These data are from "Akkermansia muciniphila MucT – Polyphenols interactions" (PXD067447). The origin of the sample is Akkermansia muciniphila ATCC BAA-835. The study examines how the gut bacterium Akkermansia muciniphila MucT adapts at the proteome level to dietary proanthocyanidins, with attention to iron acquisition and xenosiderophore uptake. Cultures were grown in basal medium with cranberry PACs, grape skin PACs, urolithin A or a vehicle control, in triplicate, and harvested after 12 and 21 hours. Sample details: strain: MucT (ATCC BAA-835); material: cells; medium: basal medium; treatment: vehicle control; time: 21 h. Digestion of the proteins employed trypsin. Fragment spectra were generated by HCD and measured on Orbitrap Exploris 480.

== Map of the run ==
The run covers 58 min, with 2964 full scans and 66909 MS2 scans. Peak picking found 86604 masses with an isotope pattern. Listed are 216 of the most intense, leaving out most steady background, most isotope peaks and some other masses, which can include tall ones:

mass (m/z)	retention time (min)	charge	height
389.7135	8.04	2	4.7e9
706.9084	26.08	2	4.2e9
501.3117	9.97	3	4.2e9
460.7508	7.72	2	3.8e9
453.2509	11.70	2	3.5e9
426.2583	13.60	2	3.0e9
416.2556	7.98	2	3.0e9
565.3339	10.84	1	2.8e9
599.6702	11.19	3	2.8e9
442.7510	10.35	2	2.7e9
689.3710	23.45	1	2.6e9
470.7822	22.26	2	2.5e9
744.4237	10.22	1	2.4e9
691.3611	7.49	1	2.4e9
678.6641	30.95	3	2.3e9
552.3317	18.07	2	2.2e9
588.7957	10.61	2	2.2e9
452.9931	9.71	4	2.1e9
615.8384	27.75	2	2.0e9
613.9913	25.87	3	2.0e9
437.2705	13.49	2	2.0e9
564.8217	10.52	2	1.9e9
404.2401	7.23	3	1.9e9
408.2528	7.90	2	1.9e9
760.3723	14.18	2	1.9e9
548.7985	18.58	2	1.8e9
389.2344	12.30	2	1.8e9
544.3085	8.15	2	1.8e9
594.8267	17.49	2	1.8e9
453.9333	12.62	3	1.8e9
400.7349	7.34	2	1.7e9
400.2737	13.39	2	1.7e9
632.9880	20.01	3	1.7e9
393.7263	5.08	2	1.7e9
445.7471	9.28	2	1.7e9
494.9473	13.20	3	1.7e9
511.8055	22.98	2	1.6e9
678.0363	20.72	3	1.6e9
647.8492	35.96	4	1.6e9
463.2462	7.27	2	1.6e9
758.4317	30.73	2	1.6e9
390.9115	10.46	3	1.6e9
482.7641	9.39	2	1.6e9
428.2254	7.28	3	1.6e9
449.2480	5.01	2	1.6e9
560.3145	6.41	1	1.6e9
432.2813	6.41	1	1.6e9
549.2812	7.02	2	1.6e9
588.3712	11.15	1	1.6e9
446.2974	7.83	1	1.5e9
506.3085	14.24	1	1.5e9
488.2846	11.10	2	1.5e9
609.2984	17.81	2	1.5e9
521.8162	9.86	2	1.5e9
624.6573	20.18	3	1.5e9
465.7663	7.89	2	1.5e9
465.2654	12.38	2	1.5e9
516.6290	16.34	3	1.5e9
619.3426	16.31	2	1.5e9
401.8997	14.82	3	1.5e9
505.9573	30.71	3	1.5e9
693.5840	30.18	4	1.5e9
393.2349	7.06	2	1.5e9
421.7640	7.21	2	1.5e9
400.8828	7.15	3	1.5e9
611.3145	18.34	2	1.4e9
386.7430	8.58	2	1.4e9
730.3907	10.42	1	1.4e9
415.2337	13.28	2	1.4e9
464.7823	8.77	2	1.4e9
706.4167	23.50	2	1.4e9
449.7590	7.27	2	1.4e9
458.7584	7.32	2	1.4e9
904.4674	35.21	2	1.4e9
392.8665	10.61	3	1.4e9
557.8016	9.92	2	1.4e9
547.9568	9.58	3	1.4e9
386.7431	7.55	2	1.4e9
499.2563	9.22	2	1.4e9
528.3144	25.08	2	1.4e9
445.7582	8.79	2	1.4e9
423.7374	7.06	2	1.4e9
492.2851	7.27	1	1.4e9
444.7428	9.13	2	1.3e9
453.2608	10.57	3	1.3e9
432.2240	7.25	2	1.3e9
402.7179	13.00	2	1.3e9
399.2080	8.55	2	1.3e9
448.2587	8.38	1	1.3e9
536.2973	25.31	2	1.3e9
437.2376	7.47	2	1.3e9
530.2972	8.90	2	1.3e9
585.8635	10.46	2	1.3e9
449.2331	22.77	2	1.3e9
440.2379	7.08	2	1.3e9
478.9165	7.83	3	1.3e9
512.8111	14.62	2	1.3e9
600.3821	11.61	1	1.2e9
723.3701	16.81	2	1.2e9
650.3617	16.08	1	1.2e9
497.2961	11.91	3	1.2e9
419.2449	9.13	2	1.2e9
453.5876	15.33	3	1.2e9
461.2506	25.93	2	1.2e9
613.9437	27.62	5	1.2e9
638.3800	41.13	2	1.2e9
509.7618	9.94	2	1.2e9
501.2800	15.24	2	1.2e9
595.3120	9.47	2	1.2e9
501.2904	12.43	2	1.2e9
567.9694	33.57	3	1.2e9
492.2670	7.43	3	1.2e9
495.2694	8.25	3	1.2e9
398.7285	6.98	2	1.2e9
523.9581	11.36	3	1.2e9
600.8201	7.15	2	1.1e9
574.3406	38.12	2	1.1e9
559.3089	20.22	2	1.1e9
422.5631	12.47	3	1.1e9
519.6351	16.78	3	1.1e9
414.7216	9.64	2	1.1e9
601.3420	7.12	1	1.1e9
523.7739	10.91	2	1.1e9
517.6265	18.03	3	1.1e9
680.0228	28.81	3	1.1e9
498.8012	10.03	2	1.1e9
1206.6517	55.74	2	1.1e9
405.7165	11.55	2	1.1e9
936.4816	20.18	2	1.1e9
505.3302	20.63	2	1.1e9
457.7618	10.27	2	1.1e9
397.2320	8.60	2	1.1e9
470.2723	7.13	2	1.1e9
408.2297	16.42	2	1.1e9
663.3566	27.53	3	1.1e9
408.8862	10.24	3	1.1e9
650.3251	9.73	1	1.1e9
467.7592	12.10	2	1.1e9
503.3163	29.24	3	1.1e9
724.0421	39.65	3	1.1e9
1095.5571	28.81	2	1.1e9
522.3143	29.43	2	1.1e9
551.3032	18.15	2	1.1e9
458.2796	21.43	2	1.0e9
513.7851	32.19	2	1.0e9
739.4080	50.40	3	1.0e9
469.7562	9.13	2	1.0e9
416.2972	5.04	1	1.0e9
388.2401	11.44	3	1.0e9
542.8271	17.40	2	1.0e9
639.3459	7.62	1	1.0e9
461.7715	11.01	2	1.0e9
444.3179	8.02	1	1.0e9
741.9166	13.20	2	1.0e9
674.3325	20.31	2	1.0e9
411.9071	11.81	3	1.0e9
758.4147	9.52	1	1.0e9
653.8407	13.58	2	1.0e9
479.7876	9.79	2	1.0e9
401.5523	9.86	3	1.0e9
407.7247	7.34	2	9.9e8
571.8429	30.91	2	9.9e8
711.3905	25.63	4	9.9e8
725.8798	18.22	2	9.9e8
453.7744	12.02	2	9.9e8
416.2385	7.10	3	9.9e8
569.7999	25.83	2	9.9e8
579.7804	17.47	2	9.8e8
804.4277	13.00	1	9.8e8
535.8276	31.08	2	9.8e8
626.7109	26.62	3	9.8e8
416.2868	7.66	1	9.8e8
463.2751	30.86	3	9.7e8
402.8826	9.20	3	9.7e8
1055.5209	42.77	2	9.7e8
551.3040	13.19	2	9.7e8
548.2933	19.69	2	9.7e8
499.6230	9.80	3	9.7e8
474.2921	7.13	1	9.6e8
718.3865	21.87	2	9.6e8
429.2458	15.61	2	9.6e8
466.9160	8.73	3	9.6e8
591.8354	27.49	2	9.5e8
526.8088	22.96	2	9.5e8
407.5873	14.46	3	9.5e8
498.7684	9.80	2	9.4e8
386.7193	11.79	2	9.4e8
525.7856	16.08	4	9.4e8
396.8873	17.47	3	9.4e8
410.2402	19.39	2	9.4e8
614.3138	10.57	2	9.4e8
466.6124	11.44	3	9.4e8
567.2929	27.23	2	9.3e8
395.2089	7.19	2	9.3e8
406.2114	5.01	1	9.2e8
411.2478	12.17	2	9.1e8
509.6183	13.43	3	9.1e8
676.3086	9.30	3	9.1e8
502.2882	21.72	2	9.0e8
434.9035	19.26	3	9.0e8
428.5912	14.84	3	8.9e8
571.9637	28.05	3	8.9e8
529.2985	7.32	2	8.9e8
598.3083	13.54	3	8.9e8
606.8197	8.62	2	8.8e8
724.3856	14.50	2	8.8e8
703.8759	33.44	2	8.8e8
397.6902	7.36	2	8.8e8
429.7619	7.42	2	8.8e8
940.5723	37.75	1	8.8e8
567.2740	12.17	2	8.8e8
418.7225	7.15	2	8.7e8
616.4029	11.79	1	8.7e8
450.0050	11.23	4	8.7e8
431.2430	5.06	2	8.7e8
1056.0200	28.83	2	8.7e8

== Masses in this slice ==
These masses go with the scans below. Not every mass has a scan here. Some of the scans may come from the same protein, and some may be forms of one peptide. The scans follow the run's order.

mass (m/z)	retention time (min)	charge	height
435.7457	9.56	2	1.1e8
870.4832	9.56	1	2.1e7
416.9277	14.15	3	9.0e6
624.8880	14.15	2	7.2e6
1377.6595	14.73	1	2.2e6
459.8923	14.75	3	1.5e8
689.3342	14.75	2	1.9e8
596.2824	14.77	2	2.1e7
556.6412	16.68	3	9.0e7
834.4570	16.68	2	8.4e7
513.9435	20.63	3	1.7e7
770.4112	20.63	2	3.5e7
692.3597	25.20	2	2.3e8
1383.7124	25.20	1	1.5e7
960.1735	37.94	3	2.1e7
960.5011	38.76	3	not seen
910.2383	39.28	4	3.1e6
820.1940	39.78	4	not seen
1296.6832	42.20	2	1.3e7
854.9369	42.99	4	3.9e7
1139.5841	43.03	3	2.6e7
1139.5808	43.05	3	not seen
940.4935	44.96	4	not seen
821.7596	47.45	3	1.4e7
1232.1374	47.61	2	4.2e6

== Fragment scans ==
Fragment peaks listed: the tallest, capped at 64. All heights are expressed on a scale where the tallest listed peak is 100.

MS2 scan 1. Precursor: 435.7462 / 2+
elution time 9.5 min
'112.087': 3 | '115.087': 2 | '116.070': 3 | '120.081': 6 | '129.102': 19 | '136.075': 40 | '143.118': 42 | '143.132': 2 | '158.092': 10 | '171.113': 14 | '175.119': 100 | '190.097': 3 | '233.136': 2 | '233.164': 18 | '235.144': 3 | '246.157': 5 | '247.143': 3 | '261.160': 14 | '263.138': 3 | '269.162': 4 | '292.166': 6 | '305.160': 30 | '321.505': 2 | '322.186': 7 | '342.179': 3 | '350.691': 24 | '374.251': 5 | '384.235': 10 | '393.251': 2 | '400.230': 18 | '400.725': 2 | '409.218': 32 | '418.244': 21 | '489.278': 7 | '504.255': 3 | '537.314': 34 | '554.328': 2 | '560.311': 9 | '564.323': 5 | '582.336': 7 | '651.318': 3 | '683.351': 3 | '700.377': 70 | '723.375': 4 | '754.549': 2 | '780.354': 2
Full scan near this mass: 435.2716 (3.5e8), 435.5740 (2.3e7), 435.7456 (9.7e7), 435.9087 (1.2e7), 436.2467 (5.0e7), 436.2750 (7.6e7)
Marked peaks: 175.119 is y1, 246.157 is y2, 409.218 is y3, 537.314 is y4, 269.162 is y4++, 700.377 is y5, 350.691 is y5++, 400.230 is y6++, 171.113 is b2, 158.092 is y1-NH3, 683.351 is y5-NH3, 342.179 is y5-NH3++, 143.118 is a2, 235.144 is internal-VY-CO, 263.138 is internal-VY, 292.166 is internal-YK, 112.087 is immonium R-NH3, 136.075 is immonium Y
Best hit: AVYKYAR, probability 0.99
Probably co-isolated: RGIGPTYADKAR/3 at m/z 435.57, with 374.251 is y3, 384.235 is b4, 489.278 is y4, 560.311 is y5, 582.336 is b6, 723.375 is y6

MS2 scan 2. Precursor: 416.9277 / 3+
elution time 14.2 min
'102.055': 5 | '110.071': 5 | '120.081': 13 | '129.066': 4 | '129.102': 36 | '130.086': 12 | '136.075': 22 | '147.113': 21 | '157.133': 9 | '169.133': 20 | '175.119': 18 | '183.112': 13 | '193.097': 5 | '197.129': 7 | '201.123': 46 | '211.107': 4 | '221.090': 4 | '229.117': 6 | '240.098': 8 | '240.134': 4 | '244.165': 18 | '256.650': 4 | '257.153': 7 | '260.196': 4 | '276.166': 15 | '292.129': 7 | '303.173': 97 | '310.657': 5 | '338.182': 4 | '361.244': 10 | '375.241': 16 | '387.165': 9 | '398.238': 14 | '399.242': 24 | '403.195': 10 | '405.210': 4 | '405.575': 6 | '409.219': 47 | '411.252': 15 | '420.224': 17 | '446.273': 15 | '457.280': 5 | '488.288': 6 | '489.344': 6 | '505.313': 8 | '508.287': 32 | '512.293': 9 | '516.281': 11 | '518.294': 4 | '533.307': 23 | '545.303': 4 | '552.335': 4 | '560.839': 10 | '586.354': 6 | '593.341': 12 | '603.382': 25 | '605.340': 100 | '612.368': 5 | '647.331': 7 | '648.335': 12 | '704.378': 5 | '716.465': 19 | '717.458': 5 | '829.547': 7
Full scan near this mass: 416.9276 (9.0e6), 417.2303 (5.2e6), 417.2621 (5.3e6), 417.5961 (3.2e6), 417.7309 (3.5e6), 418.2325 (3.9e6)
Marked peaks: 147.113 is y1, 260.196 is y2, 361.244 is y3, 603.382 is y5, 716.465 is y6, 829.547 is y7, 560.839 is y10++, 420.224 is b4, 533.307 is b5, 129.102 is y1-H2O, 130.086 is y1-NH3, 586.354 is y5-NH3, 240.134 is b3-NH3, 120.081 is b3-H2O++, 403.195 is b4-NH3, 516.281 is b5-NH3, 505.313 is a5, 411.252 is precursor-NH3+++, 292.129 is internal-GAY, 405.210 is internal-GAYL, 457.280 is internal-LNKT, 136.075 is immonium Y
Best hit: KGAYLLNKTLK, probability 0.99

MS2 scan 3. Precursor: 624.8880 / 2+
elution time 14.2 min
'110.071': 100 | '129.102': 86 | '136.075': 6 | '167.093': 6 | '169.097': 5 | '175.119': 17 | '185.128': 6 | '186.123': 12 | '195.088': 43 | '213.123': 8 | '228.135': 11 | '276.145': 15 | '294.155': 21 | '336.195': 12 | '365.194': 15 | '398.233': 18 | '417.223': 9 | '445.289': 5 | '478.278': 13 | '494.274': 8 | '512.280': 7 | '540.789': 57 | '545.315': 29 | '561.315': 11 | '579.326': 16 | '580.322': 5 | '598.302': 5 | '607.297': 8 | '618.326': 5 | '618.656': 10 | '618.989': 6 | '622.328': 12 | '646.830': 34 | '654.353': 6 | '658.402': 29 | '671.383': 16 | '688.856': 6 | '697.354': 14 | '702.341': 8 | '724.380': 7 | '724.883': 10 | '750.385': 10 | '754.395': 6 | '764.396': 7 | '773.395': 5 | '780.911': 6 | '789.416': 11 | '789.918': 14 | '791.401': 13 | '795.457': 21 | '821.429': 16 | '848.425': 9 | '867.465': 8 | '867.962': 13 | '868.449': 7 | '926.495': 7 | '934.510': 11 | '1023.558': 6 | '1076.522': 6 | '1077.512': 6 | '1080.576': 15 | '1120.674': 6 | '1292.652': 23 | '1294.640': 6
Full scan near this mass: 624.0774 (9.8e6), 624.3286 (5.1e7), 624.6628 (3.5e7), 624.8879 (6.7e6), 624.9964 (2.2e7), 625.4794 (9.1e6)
Marked peaks: 1120.674 is y10, 186.123 is b2, 129.102 is y1-H2O, 169.097 is b2-NH3, 136.075 is immonium Y
Best hit: KGAYLLNKTLK, probability 0.60
Probably co-isolated: HGVALTPDGPMHIKNQR/3 at m/z 624.33, with 175.119 is y1, 195.088 is b2, 294.155 is b3, 365.194 is b4, 417.223 is y3, 478.278 is b5, 545.315 is y4, 579.326 is b6, 658.402 is y5, 791.401 is b8, 795.457 is y6, 848.425 is b9, 926.495 is y7, 1023.558 is y8, 1076.522 is b11, 1080.576 is y9, 1292.652 is y11

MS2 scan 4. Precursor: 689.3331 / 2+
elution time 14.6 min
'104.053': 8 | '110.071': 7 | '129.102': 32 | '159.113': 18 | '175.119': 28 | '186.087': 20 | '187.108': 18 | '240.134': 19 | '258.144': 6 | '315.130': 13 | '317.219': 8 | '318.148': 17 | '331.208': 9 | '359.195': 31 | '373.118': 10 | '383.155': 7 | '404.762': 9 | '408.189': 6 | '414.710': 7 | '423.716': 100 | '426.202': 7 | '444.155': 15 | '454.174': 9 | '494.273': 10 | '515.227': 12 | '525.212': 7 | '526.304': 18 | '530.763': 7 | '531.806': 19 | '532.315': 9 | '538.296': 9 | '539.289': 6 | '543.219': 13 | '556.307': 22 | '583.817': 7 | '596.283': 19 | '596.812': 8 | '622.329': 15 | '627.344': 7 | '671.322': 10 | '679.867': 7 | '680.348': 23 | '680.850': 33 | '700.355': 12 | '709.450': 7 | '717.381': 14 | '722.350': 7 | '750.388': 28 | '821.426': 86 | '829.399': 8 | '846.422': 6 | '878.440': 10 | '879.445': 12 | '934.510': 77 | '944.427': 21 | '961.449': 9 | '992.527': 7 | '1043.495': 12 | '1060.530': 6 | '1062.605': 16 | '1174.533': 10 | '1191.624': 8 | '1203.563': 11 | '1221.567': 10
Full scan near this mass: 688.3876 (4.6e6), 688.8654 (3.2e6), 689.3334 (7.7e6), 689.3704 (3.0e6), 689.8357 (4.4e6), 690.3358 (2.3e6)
Marked peaks: 175.119 is y1, 717.381 is y6, 359.195 is y6++, 846.422 is y7, 423.716 is y7++, 961.449 is y8, 530.763 is y9++, 596.283 is y10++, 187.108 is b2, 318.148 is b3, 700.355 is y6-NH3, 829.399 is y7-NH3, 414.710 is y7-H2O++, 944.427 is y8-NH3, 1043.495 is y9-NH3, 1174.533 is y10-NH3, 159.113 is a2, 104.053 is immonium M
Best hit: SVMVDEGPTMRR, probability 0.99

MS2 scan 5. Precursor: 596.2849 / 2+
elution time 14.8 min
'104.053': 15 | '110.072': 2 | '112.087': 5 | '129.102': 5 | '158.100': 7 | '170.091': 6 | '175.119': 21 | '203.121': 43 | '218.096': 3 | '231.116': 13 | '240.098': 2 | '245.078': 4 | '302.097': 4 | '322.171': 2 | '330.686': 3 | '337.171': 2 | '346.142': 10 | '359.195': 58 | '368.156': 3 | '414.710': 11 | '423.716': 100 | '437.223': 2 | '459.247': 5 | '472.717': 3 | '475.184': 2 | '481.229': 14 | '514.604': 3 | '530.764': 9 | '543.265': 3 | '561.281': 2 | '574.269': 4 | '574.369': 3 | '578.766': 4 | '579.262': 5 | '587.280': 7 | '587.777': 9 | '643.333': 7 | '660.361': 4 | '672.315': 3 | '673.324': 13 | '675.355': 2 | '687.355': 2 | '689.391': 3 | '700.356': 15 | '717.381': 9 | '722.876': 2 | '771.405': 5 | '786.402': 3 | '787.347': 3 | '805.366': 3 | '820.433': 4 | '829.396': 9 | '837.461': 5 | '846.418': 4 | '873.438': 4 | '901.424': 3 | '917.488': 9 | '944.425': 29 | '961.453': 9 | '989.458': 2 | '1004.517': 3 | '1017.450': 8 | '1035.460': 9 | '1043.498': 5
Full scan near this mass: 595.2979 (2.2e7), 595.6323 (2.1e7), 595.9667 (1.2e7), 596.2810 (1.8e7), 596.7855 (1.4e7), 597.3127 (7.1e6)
Against scan 4, this peptide measures about 186.10 Da lighter. The two peak together, so the shorter may have broken off the longer in the ion source. Recurring here: scan 4's y1, y6, y6++, y7, y7++, y8 and y9++.
Marked peaks: 175.119 is y1, 660.361 is y5, 330.686 is y5++, 717.381 is y6, 359.195 is y6++, 846.418 is y7, 423.716 is y7++, 961.453 is y8, 481.229 is y8++, 530.764 is y9++, 231.116 is b2, 346.142 is b3, 475.184 is b4, 1017.450 is b9, 643.333 is y5-NH3, 322.171 is y5-NH3++, 700.356 is y6-NH3, 829.396 is y7-NH3, 414.710 is y7-H2O++, 944.425 is y8-NH3, 472.717 is y8-NH3++, 1043.498 is y9-NH3, 203.121 is a2, 989.458 is a9, 587.280 is precursor-H2O++, 587.777 is precursor-NH3++, 245.078 is internal-DE, 302.097 is internal-DEG, 104.053 is immonium M, 112.087 is immonium R-NH3
Best hit: MVDEGPTMRR, probability 0.99

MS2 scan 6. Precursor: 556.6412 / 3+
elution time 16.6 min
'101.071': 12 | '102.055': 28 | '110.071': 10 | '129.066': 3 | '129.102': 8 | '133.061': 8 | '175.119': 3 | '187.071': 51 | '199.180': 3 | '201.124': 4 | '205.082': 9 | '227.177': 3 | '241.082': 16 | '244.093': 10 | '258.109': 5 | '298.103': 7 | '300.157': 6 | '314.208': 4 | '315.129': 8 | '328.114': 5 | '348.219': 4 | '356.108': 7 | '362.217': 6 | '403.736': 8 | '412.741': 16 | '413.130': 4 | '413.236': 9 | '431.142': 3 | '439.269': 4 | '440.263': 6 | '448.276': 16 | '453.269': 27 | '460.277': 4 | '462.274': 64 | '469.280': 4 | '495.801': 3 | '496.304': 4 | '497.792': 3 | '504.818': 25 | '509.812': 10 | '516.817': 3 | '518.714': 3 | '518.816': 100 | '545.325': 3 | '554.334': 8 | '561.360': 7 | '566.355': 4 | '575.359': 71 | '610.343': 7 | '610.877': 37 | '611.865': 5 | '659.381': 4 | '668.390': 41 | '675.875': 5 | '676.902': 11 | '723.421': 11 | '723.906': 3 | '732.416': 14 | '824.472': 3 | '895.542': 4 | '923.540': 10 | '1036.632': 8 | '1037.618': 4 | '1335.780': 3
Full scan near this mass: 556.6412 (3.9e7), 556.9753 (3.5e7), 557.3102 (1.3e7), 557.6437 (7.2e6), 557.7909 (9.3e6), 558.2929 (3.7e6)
Marked peaks: 205.082 is y2, 610.343 is b5, 723.421 is b6, 362.217 is b6++, 824.472 is b7, 412.741 is b7++, 923.540 is b8, 462.274 is b8++, 1036.632 is b9, 518.816 is b9++, 575.359 is b10++, 610.877 is b11++, 1335.780 is b12, 668.390 is b12++, 732.416 is b13++, 187.071 is y2-H2O, 315.129 is y3-H2O, 431.142 is y4-NH3, 403.736 is b7-H2O++, 453.269 is b8-H2O++, 509.812 is b9-H2O++, 566.355 is b10-H2O++, 659.381 is b12-H2O++, 723.906 is b13-NH3++, 895.542 is a8, 199.180 is internal-IL-CO, 201.124 is internal-TV, 227.177 is internal-IL, 244.093 is internal-DQ, 258.109 is internal-QE, 300.157 is internal-LAD, 314.208 is internal-ITV, 413.236 is internal-ILAD, 101.071 is immonium Q, 102.055 is immonium E, 110.071 is immonium H
Best hit: KRTSHITVILADQEG, probability 0.99

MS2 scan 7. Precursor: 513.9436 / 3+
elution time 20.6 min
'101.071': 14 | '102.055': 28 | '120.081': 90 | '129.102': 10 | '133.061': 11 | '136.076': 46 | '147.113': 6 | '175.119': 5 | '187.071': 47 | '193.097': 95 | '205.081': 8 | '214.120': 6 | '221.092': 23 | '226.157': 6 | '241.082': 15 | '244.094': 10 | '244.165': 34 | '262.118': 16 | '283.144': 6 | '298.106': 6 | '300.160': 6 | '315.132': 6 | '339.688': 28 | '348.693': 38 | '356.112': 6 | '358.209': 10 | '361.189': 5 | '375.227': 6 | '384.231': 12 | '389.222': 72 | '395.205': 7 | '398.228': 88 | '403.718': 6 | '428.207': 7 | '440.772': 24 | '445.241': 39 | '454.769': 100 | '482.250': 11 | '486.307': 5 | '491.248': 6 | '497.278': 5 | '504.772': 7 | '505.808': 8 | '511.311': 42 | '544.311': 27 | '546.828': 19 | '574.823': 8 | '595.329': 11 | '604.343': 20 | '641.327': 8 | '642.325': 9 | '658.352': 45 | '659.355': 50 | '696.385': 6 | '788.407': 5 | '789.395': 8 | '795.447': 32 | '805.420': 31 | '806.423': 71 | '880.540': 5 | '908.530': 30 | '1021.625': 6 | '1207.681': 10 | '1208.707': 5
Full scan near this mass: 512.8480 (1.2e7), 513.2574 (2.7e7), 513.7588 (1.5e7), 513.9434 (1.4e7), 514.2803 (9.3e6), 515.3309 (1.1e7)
Relative to scan 6, this peptide measures about 128.09 Da lighter. Shared peaks include that scan's y2. Shifted by that mass, divided by the ion's charge: that scan's b5 to 482.250 (b4 here), b6 to 595.329 (b5 here), b7 to 696.385 (b6 here), b7++ to 348.693 (b6++ here), b8 to 795.447 (b7 here).
Marked peaks: 205.081 is y2, 482.250 is b4, 595.329 is b5, 696.385 is b6, 348.693 is b6++, 795.447 is b7, 398.228 is b7++, 908.530 is b8, 454.769 is b8++, 511.311 is b9++, 546.828 is b10++, 1207.681 is b11, 604.343 is b11++, 187.071 is y2-H2O, 315.132 is y3-H2O, 339.688 is b6-H2O++, 389.222 is b7-H2O++, 880.540 is a8, 244.094 is internal-DQ, 101.071 is immonium Q, 102.055 is immonium E
Best hit: RTSHITVILADQEG, probability 0.99
Probably co-isolated: GYFNVSNPK/2 at m/z 513.26, with 147.113 is y1, 221.092 is b2, 244.165 is y2, 358.209 is y3, 445.241 is y4, 544.311 is y5, 658.352 is y6, 805.420 is y7

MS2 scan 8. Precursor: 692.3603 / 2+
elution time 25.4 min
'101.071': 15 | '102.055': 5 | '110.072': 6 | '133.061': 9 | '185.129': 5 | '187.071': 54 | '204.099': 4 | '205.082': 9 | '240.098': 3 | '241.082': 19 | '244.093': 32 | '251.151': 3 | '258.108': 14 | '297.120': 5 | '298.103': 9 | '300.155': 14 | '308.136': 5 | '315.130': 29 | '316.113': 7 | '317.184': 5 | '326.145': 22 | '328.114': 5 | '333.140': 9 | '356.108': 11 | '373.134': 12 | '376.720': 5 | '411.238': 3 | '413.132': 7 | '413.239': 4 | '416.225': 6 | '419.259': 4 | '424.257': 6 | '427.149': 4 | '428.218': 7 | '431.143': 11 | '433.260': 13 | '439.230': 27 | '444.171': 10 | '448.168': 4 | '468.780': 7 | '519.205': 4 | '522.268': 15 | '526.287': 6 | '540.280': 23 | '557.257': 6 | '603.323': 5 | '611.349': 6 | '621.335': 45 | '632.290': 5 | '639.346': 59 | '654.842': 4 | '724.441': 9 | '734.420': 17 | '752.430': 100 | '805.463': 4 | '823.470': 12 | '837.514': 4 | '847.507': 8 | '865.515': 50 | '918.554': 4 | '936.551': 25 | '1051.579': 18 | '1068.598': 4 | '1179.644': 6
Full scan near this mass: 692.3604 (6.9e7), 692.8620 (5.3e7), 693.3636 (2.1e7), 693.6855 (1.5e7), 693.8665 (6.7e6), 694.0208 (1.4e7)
Compared with scan 7, the neutral mass is about 156.10 Da lighter. The peaks in common include scan 7's y2. Shifted by that mass: scan 7's b4 to 326.145 (b3 here), b5 to 439.230 (b4 here), b6 to 540.280 (b5 here), b7 to 639.346 (b6 here), b8 to 752.430 (b7 here).
Marked peaks: 205.082 is y2, 333.140 is y3, 448.168 is y4, 519.205 is y5, 632.290 is y6, 326.145 is b3, 439.230 is b4, 540.280 is b5, 639.346 is b6, 752.430 is b7, 376.720 is b7++, 865.515 is b8, 433.260 is b8++, 936.551 is b9, 468.780 is b9++, 1051.579 is b10, 1179.644 is b11, 654.842 is b12++, 187.071 is y2-H2O, 315.130 is y3-H2O, 316.113 is y3-NH3, 431.143 is y4-NH3, 308.136 is b3-H2O, 522.268 is b5-H2O, 621.335 is b6-H2O, 734.420 is b7-H2O, 847.507 is b8-H2O, 424.257 is b8-H2O++, 411.238 is a4, 611.349 is a6, 837.514 is a8, 185.129 is internal-LA, 240.098 is internal-QE-H2O, 244.093 is internal-DQ, 251.151 is internal-HI, 258.108 is internal-QE, 300.155 is internal-LAD, 373.134 is internal-DQE, 413.239 is internal-ILAD, 444.171 is internal-ADQE, 101.071 is immonium Q, 102.055 is immonium E, 110.072 is immonium H
Best hit: TSHITVILADQEG, probability 0.99

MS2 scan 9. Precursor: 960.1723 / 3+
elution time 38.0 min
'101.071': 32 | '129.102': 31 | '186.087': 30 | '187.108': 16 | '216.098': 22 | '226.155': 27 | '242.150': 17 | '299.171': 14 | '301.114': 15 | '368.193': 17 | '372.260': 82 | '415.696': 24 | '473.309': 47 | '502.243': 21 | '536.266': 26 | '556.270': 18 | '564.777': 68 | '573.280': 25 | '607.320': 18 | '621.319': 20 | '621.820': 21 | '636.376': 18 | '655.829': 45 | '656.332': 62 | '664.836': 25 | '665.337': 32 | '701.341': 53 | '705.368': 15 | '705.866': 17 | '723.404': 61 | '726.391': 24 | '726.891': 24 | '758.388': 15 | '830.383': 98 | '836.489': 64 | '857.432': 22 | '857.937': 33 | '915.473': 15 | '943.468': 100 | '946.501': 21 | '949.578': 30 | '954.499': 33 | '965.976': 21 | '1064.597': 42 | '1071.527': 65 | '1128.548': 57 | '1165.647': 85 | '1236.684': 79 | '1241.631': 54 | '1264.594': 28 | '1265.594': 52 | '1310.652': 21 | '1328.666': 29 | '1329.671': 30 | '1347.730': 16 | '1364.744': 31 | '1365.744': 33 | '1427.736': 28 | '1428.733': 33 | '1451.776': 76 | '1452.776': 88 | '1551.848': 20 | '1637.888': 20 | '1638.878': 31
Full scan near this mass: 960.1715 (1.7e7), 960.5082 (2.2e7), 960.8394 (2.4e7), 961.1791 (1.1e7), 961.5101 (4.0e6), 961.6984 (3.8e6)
Marked peaks: 372.260 is y3, 473.309 is y4, 636.376 is y5, 723.404 is y6, 836.489 is y7, 949.578 is y8, 1064.597 is y9, 1165.647 is y10, 1236.684 is y11, 1364.744 is y12, 1451.776 is y13, 726.391 is y13++, 1637.888 is y15, 502.243 is b4, 573.280 is b5, 701.341 is b6, 830.383 is b7, 415.696 is b7++, 943.468 is b8, 1071.527 is b9, 536.266 is b9++, 1128.548 is b10, 564.777 is b10++, 1241.631 is b11, 621.319 is b11++, 1328.666 is b12, 664.836 is b12++, 1427.736 is b13, 857.432 is b16++, 129.102 is y1-H2O, 1310.652 is b12-H2O, 655.829 is b12-H2O++, 705.368 is b13-H2O++, 915.473 is a8, 954.499 is precursor-NH3+++, 186.087 is internal-QG, 187.108 is internal-SV, 216.098 is internal-SQ, 226.155 is internal-PK, 242.150 is internal-IQ, 299.171 is internal-VAQ, 101.071 is immonium Q, 621.820 is b11++ isotope, 656.332 is b12-H2O++ isotope, 665.337 is b12++ isotope, 705.866 is b13-H2O++ isotope, 726.891 is y13++ isotope, 857.937 is b16++ isotope, 1329.671 is b12 isotope, 1365.744 is y12 isotope, 1428.733 is b13 isotope, 1452.776 is y13 isotope, 1638.878 is y15 isotope
Best hit: MRDVAQEIQGLSVSQATDILSYTPKK, probability 0.99

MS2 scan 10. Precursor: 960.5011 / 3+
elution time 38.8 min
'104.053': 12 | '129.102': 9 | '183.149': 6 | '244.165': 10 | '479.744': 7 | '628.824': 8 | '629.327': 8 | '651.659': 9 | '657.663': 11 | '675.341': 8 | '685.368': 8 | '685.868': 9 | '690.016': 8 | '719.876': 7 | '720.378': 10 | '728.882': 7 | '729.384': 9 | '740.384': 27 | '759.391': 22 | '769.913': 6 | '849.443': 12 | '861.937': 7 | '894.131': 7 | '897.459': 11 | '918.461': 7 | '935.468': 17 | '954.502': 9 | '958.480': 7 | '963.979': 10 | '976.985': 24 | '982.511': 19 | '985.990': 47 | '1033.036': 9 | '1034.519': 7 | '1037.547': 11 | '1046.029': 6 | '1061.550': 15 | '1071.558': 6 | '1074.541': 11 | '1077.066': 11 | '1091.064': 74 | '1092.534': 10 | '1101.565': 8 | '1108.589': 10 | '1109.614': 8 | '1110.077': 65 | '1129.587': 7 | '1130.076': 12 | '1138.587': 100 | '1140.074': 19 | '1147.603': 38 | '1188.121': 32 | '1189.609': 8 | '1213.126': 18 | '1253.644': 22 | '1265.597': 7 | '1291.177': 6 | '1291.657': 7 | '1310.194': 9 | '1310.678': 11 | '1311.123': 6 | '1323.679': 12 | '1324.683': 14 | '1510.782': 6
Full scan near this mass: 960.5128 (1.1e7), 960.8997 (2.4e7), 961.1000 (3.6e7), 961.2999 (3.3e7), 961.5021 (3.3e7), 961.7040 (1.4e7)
Marked peaks: 244.165 is y2, 1037.547 is y9, 1108.589 is y10, 1323.679 is y12, 1310.194 is y24++, 958.480 is b8, 479.744 is b8++, 1071.558 is b9, 628.824 is b11++, 685.368 is b12++, 728.882 is b13++, 129.102 is y1-H2O, 719.876 is b13-H2O++, 720.378 is b13-NH3++, 769.913 is b14-NH3++, 1077.066 is b20-H2O++, 954.502 is precursor-NH3+++, 104.053 is immonium M, 629.327 is b11++ isotope, 685.868 is b12++ isotope, 729.384 is b13++ isotope, 1324.683 is y12 isotope
Best hit: KMRDVAQEIQGLSVSQATDILSYTPK with an M+1 precursor, probability 0.45; alternatively KMRDVAQEIQGLSVSQ[+0.9840]ATDILSYTPK, probability 0.40
A deamidated peptide is hard to tell from a heavier isotope of the unmodified one.

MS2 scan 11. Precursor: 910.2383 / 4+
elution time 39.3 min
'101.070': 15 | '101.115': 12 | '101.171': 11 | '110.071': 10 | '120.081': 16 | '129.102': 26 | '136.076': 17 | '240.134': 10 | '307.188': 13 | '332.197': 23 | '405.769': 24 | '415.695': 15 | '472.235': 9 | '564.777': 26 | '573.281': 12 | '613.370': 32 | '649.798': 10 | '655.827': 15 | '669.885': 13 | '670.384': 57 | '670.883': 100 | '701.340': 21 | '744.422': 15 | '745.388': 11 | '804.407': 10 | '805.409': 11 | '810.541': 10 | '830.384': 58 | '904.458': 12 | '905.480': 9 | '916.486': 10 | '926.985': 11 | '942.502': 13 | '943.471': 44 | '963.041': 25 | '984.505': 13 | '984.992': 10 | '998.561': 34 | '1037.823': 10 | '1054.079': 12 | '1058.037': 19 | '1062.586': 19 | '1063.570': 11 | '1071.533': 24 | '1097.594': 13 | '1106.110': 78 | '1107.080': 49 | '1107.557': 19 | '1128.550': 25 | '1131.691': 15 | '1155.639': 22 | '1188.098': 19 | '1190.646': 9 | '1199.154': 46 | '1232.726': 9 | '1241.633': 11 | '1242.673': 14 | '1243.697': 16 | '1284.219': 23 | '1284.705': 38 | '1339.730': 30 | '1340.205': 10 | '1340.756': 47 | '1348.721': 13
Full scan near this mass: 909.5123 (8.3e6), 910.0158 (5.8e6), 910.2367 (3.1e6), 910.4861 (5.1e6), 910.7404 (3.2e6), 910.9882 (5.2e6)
Relative to scan 9, the neutral mass is about 759.43 Da heavier. Shared peaks include scan 9's b6, b7, b7++, b8, b9, b10, b10++ and b11. Shifted by that mass, divided by the ion's charge: that scan's y3 to 1131.691 (y10 here), y4 to 1232.726 (y11 here), y13++ to 1106.110 (y20++ here).
Marked peaks: 1131.691 is y10, 1232.726 is y11, 963.041 is y17++, 998.561 is y18++, 1062.586 is y19++, 1106.110 is y20++, 1155.639 is y21++, 1199.154 is y22++, 1284.219 is y24++, 573.281 is b5, 701.340 is b6, 830.384 is b7, 415.695 is b7++, 943.471 is b8, 472.235 is b8++, 1071.533 is b9, 1128.550 is b10, 564.777 is b10++, 1241.633 is b11, 129.102 is y1-H2O, 1054.079 is y19-NH3++, 1097.594 is y20-NH3++, 1190.646 is y22-NH3++, 1339.730 is y25-NH3++, 655.827 is b12-H2O++, 101.070 is immonium Q, 136.076 is immonium Y
Best hit: MRDVAQEIQGLSVSQATDILSYTPKKGAYLLNK, probability 0.90

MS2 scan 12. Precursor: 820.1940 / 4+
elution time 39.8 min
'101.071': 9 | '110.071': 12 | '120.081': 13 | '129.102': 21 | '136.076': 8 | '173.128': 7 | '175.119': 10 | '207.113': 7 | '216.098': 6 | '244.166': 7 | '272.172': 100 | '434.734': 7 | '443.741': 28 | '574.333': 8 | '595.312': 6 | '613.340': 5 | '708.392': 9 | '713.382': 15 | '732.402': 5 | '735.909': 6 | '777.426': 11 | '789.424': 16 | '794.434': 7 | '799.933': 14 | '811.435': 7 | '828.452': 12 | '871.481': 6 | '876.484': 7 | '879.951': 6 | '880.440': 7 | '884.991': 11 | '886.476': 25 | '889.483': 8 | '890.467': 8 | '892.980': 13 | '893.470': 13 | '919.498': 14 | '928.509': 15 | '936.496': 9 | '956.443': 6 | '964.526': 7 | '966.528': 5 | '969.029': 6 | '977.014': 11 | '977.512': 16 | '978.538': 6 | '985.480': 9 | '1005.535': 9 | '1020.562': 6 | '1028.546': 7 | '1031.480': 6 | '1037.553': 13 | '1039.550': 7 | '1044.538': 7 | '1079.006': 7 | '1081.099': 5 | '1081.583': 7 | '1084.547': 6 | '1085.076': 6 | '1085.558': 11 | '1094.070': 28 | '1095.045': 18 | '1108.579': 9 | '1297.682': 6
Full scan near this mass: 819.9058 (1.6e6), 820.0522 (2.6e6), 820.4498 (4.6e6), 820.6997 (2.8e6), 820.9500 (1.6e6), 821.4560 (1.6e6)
Marked peaks: 244.166 is y2, 595.312 is y5, 708.392 is y6, 936.496 is y8, 1037.553 is y9, 1108.579 is y10, 735.909 is b13++, 799.933 is b14++, 828.452 is b15++, 884.991 is b16++, 928.509 is b17++, 1044.538 is b29+++, 129.102 is y1-H2O, 876.484 is b16-NH3++, 919.498 is b17-H2O++, 969.029 is b18-H2O++, 173.128 is a2, 101.071 is immonium Q, 136.076 is immonium Y
Best hit: ISAKKMRDVAQEIQGLSVSQATDILSYTPK, probability 0.90

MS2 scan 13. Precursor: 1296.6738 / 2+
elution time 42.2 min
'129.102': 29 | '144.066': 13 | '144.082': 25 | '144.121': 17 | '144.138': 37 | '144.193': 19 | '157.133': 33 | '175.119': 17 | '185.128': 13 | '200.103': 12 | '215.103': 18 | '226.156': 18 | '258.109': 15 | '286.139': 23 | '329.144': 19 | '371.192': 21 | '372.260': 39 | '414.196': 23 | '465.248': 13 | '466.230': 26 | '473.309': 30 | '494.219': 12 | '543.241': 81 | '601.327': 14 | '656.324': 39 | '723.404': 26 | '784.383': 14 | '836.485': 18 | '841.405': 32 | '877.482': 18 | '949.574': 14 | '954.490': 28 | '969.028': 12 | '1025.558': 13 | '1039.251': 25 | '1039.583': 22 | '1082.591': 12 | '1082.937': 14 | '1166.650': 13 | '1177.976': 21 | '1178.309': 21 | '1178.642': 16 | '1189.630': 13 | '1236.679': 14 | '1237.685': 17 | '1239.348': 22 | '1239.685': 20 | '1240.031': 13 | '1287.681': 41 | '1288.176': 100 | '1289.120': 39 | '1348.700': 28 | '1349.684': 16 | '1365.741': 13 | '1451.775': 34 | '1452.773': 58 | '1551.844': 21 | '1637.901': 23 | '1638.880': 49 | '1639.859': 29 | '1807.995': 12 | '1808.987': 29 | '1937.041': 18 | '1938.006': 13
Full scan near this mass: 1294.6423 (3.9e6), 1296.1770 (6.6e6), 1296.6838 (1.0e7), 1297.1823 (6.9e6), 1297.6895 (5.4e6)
Relative to scan 9, this peptide measures about 286.16 Da lighter. Recurring here: scan 9's y3, y4, y6, y7, y8 and y11.
Marked peaks: 372.260 is y3, 473.309 is y4, 723.404 is y6, 836.485 is y7, 949.574 is y8, 1236.679 is y11, 1365.741 is y12, 1452.773 is y13, 1551.844 is y14, 1638.880 is y15, 1808.987 is y17, 1937.041 is y18, 969.028 is y18++, 1025.558 is y19++, 1189.630 is y22++, 215.103 is b2, 286.139 is b3, 414.196 is b4, 543.241 is b5, 656.324 is b6, 784.383 is b7, 841.405 is b8, 954.490 is b9, 129.102 is y1-H2O, 1348.700 is y12-NH3, 1287.681 is precursor-H2O++, 1288.176 is precursor-NH3++, 200.103 is internal-AQ, 226.156 is internal-PK, 258.109 is internal-QE, 329.144 is internal-AQE, 371.192 is internal-QEI, 1237.685 is y11 isotope
Best hit: DVAQEIQGLSVSQ[+0.9840]ATDILSYTPKK, probability 0.75

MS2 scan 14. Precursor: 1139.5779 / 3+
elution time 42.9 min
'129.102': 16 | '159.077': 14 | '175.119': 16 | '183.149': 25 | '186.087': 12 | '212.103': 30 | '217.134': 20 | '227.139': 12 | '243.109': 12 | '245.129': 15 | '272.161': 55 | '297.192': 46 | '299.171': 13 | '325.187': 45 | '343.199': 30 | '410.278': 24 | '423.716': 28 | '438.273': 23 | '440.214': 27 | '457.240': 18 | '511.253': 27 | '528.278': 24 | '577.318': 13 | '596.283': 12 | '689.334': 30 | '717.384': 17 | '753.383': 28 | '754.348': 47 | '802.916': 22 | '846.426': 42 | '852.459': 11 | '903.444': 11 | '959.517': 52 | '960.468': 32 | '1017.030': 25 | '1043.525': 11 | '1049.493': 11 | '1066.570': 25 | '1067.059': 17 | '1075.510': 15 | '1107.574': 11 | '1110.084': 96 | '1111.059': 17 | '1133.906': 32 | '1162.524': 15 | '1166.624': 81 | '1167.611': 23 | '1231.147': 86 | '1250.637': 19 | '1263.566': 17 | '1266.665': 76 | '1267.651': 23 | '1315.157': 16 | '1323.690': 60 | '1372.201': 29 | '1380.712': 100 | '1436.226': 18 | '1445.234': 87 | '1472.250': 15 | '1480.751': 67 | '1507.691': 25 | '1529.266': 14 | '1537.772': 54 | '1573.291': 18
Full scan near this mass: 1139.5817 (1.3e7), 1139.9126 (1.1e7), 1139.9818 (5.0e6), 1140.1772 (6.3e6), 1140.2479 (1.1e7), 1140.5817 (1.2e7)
Against scan 4, this peptide measures about 2039.06 Da heavier. Recurring here: scan 4's y1, y6, y7, y7++ and y10++.
Marked peaks: 175.119 is y1, 717.384 is y6, 846.426 is y7, 423.716 is y7++, 596.283 is y10++, 689.334 is y12++, 753.383 is y13++, 802.916 is y14++, 852.459 is y15++, 959.517 is y17++, 1017.030 is y18++, 1066.570 is y19++, 1110.084 is y20++, 1166.624 is y21++, 1231.147 is y22++, 1266.665 is y23++, 1323.690 is y24++, 1380.712 is y25++, 1445.234 is y26++, 1480.751 is y27++, 1537.772 is y28++, 1573.291 is y29++, 159.077 is b2, 272.161 is b3, 343.199 is b4, 457.240 is b5, 528.278 is b6, 1315.157 is y24-NH3++, 1372.201 is y25-NH3++, 1436.226 is y26-H2O++, 1472.250 is y27-NH3++, 1529.266 is y28-NH3++, 325.187 is b4-H2O, 440.214 is b5-NH3, 511.253 is b6-NH3, 754.348 is b8-NH3, 1133.906 is precursor-NH3+++, 186.087 is internal-AN, 299.171 is internal-LAN
Best hit: SALANAENNAELSVDTLVVKSVMVDEGPTMRR, probability 0.99

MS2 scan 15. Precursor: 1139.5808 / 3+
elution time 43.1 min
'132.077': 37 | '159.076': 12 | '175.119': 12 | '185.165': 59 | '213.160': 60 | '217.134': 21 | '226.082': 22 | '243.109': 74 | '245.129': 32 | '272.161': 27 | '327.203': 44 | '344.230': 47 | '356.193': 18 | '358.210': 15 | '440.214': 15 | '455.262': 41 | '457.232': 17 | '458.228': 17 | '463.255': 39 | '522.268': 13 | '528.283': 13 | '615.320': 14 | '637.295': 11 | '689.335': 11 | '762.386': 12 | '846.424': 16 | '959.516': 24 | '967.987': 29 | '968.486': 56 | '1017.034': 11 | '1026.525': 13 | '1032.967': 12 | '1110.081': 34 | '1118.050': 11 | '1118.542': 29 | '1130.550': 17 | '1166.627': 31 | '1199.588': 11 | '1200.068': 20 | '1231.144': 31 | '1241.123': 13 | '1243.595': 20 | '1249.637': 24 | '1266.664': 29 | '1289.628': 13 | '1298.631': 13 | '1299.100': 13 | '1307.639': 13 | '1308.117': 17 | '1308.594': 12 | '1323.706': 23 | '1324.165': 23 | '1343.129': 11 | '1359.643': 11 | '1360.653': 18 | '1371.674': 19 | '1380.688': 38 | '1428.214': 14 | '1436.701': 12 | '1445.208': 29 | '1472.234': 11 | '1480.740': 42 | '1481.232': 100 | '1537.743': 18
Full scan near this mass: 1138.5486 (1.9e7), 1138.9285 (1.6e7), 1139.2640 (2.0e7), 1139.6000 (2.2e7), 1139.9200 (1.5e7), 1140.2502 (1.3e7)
The same precursor as scan 14 and at about the same time. Shared peaks include scan 14's y18++, y20++, y21++, y22++, y23++, y25++, y26++ and y27++.
Marked peaks: 175.119 is y1, 846.424 is y7, 689.335 is y12++, 959.516 is y17++, 1017.034 is y18++, 1110.081 is y20++, 1166.627 is y21++, 1231.144 is y22++, 1266.664 is y23++, 1380.688 is y25++, 1445.208 is y26++, 1480.740 is y27++, 159.076 is b2, 272.161 is b3, 528.283 is b6, 637.295 is y11-NH3++, 1359.643 is y12-H2O, 1360.653 is y12-NH3, 1436.701 is y26-NH3++, 1472.234 is y27-NH3++, 440.214 is b5-NH3, 1481.232 is y27++ isotope
Best hit: SALANAENNAELSVDTLVVKSVMVDEGPTMRR, probability 0.99

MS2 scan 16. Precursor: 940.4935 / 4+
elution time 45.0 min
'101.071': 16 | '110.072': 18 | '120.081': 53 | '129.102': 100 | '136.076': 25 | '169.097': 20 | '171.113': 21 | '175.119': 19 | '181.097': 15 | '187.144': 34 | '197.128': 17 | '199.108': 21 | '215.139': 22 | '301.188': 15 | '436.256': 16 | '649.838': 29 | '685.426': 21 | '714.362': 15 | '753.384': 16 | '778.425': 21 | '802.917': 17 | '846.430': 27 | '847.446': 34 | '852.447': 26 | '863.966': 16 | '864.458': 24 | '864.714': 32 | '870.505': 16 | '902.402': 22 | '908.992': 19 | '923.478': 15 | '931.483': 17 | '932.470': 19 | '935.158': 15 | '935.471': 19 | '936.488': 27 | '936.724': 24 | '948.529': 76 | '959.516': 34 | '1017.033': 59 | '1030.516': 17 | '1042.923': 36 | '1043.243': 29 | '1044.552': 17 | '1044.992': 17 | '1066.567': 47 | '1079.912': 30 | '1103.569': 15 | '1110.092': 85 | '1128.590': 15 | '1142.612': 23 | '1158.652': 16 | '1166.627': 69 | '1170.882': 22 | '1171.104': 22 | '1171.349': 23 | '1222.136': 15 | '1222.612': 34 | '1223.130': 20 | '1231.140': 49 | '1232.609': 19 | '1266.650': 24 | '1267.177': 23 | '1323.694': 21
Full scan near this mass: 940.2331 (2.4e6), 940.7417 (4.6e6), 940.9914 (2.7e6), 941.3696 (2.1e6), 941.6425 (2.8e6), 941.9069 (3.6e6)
Relative to scan 15, this peptide measures about 342.22 Da heavier. Recurring here: that scan's y1, y7, y17++, y18++, y20++, y21++, y22++ and y23++. Shifted by that mass: scan 15's b6 to 870.505 (b9 here).
Marked peaks: 175.119 is y1, 846.430 is y7, 753.384 is y13++, 802.917 is y14++, 852.447 is y15++, 908.992 is y16++, 959.516 is y17++, 1017.033 is y18++, 1066.567 is y19++, 1110.092 is y20++, 1166.627 is y21++, 1231.140 is y22++, 1266.650 is y23++, 1323.694 is y24++, 215.139 is b2, 685.426 is b7, 870.505 is b9, 649.838 is b13++, 714.362 is b14++, 1222.136 is y22-H2O++, 197.128 is b2-H2O, 187.144 is a2, 171.113 is internal-PT-CO, 181.097 is internal-PT-H2O, 199.108 is internal-PT
Best hit: TLKSALANAENNAELSVDTLVVKSVMVDEGPTMRR, probability 0.99

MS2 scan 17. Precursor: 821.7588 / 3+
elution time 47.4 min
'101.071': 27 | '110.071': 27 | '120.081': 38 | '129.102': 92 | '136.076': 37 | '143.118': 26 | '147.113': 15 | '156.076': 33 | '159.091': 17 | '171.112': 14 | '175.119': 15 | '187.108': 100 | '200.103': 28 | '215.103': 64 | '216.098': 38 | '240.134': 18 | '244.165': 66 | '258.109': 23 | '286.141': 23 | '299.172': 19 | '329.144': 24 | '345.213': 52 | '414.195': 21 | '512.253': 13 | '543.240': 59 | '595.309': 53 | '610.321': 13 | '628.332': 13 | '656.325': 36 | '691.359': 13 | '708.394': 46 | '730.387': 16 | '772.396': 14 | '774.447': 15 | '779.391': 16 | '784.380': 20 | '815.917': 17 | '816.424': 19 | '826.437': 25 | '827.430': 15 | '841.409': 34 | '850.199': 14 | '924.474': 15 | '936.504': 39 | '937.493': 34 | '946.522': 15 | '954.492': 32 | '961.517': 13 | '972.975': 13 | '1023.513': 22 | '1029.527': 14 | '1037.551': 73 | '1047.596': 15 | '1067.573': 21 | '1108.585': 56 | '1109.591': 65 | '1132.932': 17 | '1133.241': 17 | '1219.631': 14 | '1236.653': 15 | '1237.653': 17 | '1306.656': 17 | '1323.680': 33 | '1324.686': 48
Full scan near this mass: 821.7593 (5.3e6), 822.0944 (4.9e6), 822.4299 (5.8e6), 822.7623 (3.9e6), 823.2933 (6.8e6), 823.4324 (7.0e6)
Relative to scan 12, the neutral mass is about 814.49 Da lighter. Shared peaks include that scan's y2, y5, y6, y8, y9 and y10.
Marked peaks: 147.113 is y1, 244.165 is y2, 345.213 is y3, 595.309 is y5, 708.394 is y6, 936.504 is y8, 1037.551 is y9, 1108.585 is y10, 1236.653 is y11, 1323.680 is y12, 215.103 is b2, 286.141 is b3, 414.195 is b4, 543.240 is b5, 656.325 is b6, 784.380 is b7, 841.409 is b8, 954.492 is b9, 129.102 is y1-H2O, 691.359 is y6-NH3, 1219.631 is y11-NH3, 1306.656 is y12-NH3, 1023.513 is b10-H2O, 187.108 is a2, 628.332 is a6, 143.118 is internal-VA-CO, 171.112 is internal-VA, 200.103 is internal-AQ, 216.098 is internal-SQ, 258.109 is internal-QE, 299.172 is internal-VAQ, 329.144 is internal-AQE, 101.071 is immonium Q, 136.076 is immonium Y, 1109.591 is y10 isotope, 1237.653 is y11 isotope, 1324.686 is y12 isotope
Best hit: DVAQEIQGLSVSQATDILSYTPK, probability 0.99

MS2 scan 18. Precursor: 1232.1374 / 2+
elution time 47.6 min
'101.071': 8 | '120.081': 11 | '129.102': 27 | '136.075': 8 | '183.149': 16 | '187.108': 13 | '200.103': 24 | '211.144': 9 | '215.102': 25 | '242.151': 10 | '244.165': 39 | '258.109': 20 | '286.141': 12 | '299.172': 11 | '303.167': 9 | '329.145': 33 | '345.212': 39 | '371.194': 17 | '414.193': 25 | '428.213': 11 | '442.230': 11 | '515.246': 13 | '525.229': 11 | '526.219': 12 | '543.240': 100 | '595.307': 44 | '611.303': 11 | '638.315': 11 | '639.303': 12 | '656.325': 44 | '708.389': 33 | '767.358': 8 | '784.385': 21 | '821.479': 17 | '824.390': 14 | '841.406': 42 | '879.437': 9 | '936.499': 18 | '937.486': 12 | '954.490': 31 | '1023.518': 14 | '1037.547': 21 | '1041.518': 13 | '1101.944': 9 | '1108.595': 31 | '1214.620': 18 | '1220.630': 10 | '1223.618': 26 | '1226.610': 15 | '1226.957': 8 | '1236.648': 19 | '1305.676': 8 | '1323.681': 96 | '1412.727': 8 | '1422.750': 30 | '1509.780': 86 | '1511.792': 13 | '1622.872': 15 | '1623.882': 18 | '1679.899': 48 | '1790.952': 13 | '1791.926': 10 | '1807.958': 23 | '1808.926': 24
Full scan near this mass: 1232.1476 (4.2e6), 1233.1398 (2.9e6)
The same neutral mass as scan 17, in a different charge state and at about the same time. Shared peaks include scan 17's y3, y5, y6, y8, y9, y10, y11 and y12.
Marked peaks: 244.165 is y2, 345.212 is y3, 595.307 is y5, 708.389 is y6, 821.479 is y7, 936.499 is y8, 1037.547 is y9, 1108.595 is y10, 1236.648 is y11, 1323.681 is y12, 1422.750 is y13, 1509.780 is y14, 1622.872 is y15, 1679.899 is y16, 1807.958 is y17, 215.102 is b2, 286.141 is b3, 414.193 is b4, 543.240 is b5, 656.325 is b6, 784.385 is b7, 841.406 is b8, 954.490 is b9, 1041.518 is b10, 129.102 is y1-H2O, 1305.676 is y12-H2O, 1790.952 is y17-NH3, 525.229 is b5-H2O, 526.219 is b5-NH3, 638.315 is b6-H2O, 639.303 is b6-NH3, 767.358 is b7-NH3, 824.390 is b8-NH3, 1023.518 is b10-H2O, 187.108 is a2, 515.246 is a5, 1223.618 is precursor-NH3++, 200.103 is internal-AQ, 242.151 is internal-IQ, 258.109 is internal-QE, 299.172 is internal-VAQ, 329.145 is internal-AQE, 371.194 is internal-QEI, 428.213 is internal-VAQE, 442.230 is internal-AQEI, 101.071 is immonium Q, 136.075 is immonium Y, 1623.882 is y15 isotope
Best hit: DVAQEIQGLSVSQATDILSYTPK, probability 0.99

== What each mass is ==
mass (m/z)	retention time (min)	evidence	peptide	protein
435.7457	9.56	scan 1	AVYKYAR	rplV
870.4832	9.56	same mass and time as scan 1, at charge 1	AVYKYAR	rplV
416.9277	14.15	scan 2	KGAYLLNKTLK	rplV
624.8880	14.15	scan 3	KGAYLLNKTLK (uncertain)	rplV, if the peptide is right
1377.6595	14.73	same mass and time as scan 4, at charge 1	SVMVDEGPTMRR	rplV
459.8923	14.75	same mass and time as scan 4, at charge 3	SVMVDEGPTMRR	rplV
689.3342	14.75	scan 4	SVMVDEGPTMRR	rplV
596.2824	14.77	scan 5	MVDEGPTMRR	rplV
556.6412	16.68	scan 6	KRTSHITVILADQEG	rplV
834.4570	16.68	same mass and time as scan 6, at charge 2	KRTSHITVILADQEG	rplV
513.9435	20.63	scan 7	RTSHITVILADQEG	rplV
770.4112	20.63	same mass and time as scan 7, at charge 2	RTSHITVILADQEG	rplV
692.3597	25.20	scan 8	TSHITVILADQEG	rplV
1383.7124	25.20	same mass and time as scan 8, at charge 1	TSHITVILADQEG	rplV
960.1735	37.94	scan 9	MRDVAQEIQGLSVSQATDILSYTPKK	rplV
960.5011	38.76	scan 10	KMRDVAQEIQGLSVSQATDILSYTPK with an M+1 precursor (uncertain)	rplV
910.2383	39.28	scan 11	MRDVAQEIQGLSVSQATDILSYTPKKGAYLLNK	rplV
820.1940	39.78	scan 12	ISAKKMRDVAQEIQGLSVSQATDILSYTPK	rplV
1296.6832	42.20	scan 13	DVAQEIQGLSVSQ[+0.9840]ATDILSYTPKK (uncertain)	rplV, if the peptide is right
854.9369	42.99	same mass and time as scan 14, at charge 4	SALANAENNAELSVDTLVVKSVMVDEGPTMRR	rplV
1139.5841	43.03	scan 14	SALANAENNAELSVDTLVVKSVMVDEGPTMRR	rplV
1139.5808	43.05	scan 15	SALANAENNAELSVDTLVVKSVMVDEGPTMRR	rplV
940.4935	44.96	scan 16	TLKSALANAENNAELSVDTLVVKSVMVDEGPTMRR	rplV
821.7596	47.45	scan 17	DVAQEIQGLSVSQATDILSYTPK	rplV
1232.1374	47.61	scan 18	DVAQEIQGLSVSQATDILSYTPK	rplV

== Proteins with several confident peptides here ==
- Scans 1, 2, 4, 5, 6, 7, 8, 9, 10, 11, 12, 14, 15, 16, 17 and 18: 14 peptides of Large ribosomal subunit protein uL22 (rplV, B2UMT4). These scans cover residues 5-84 and 98-112 of its 112 residues. Scans 3 and 13 may belong here too.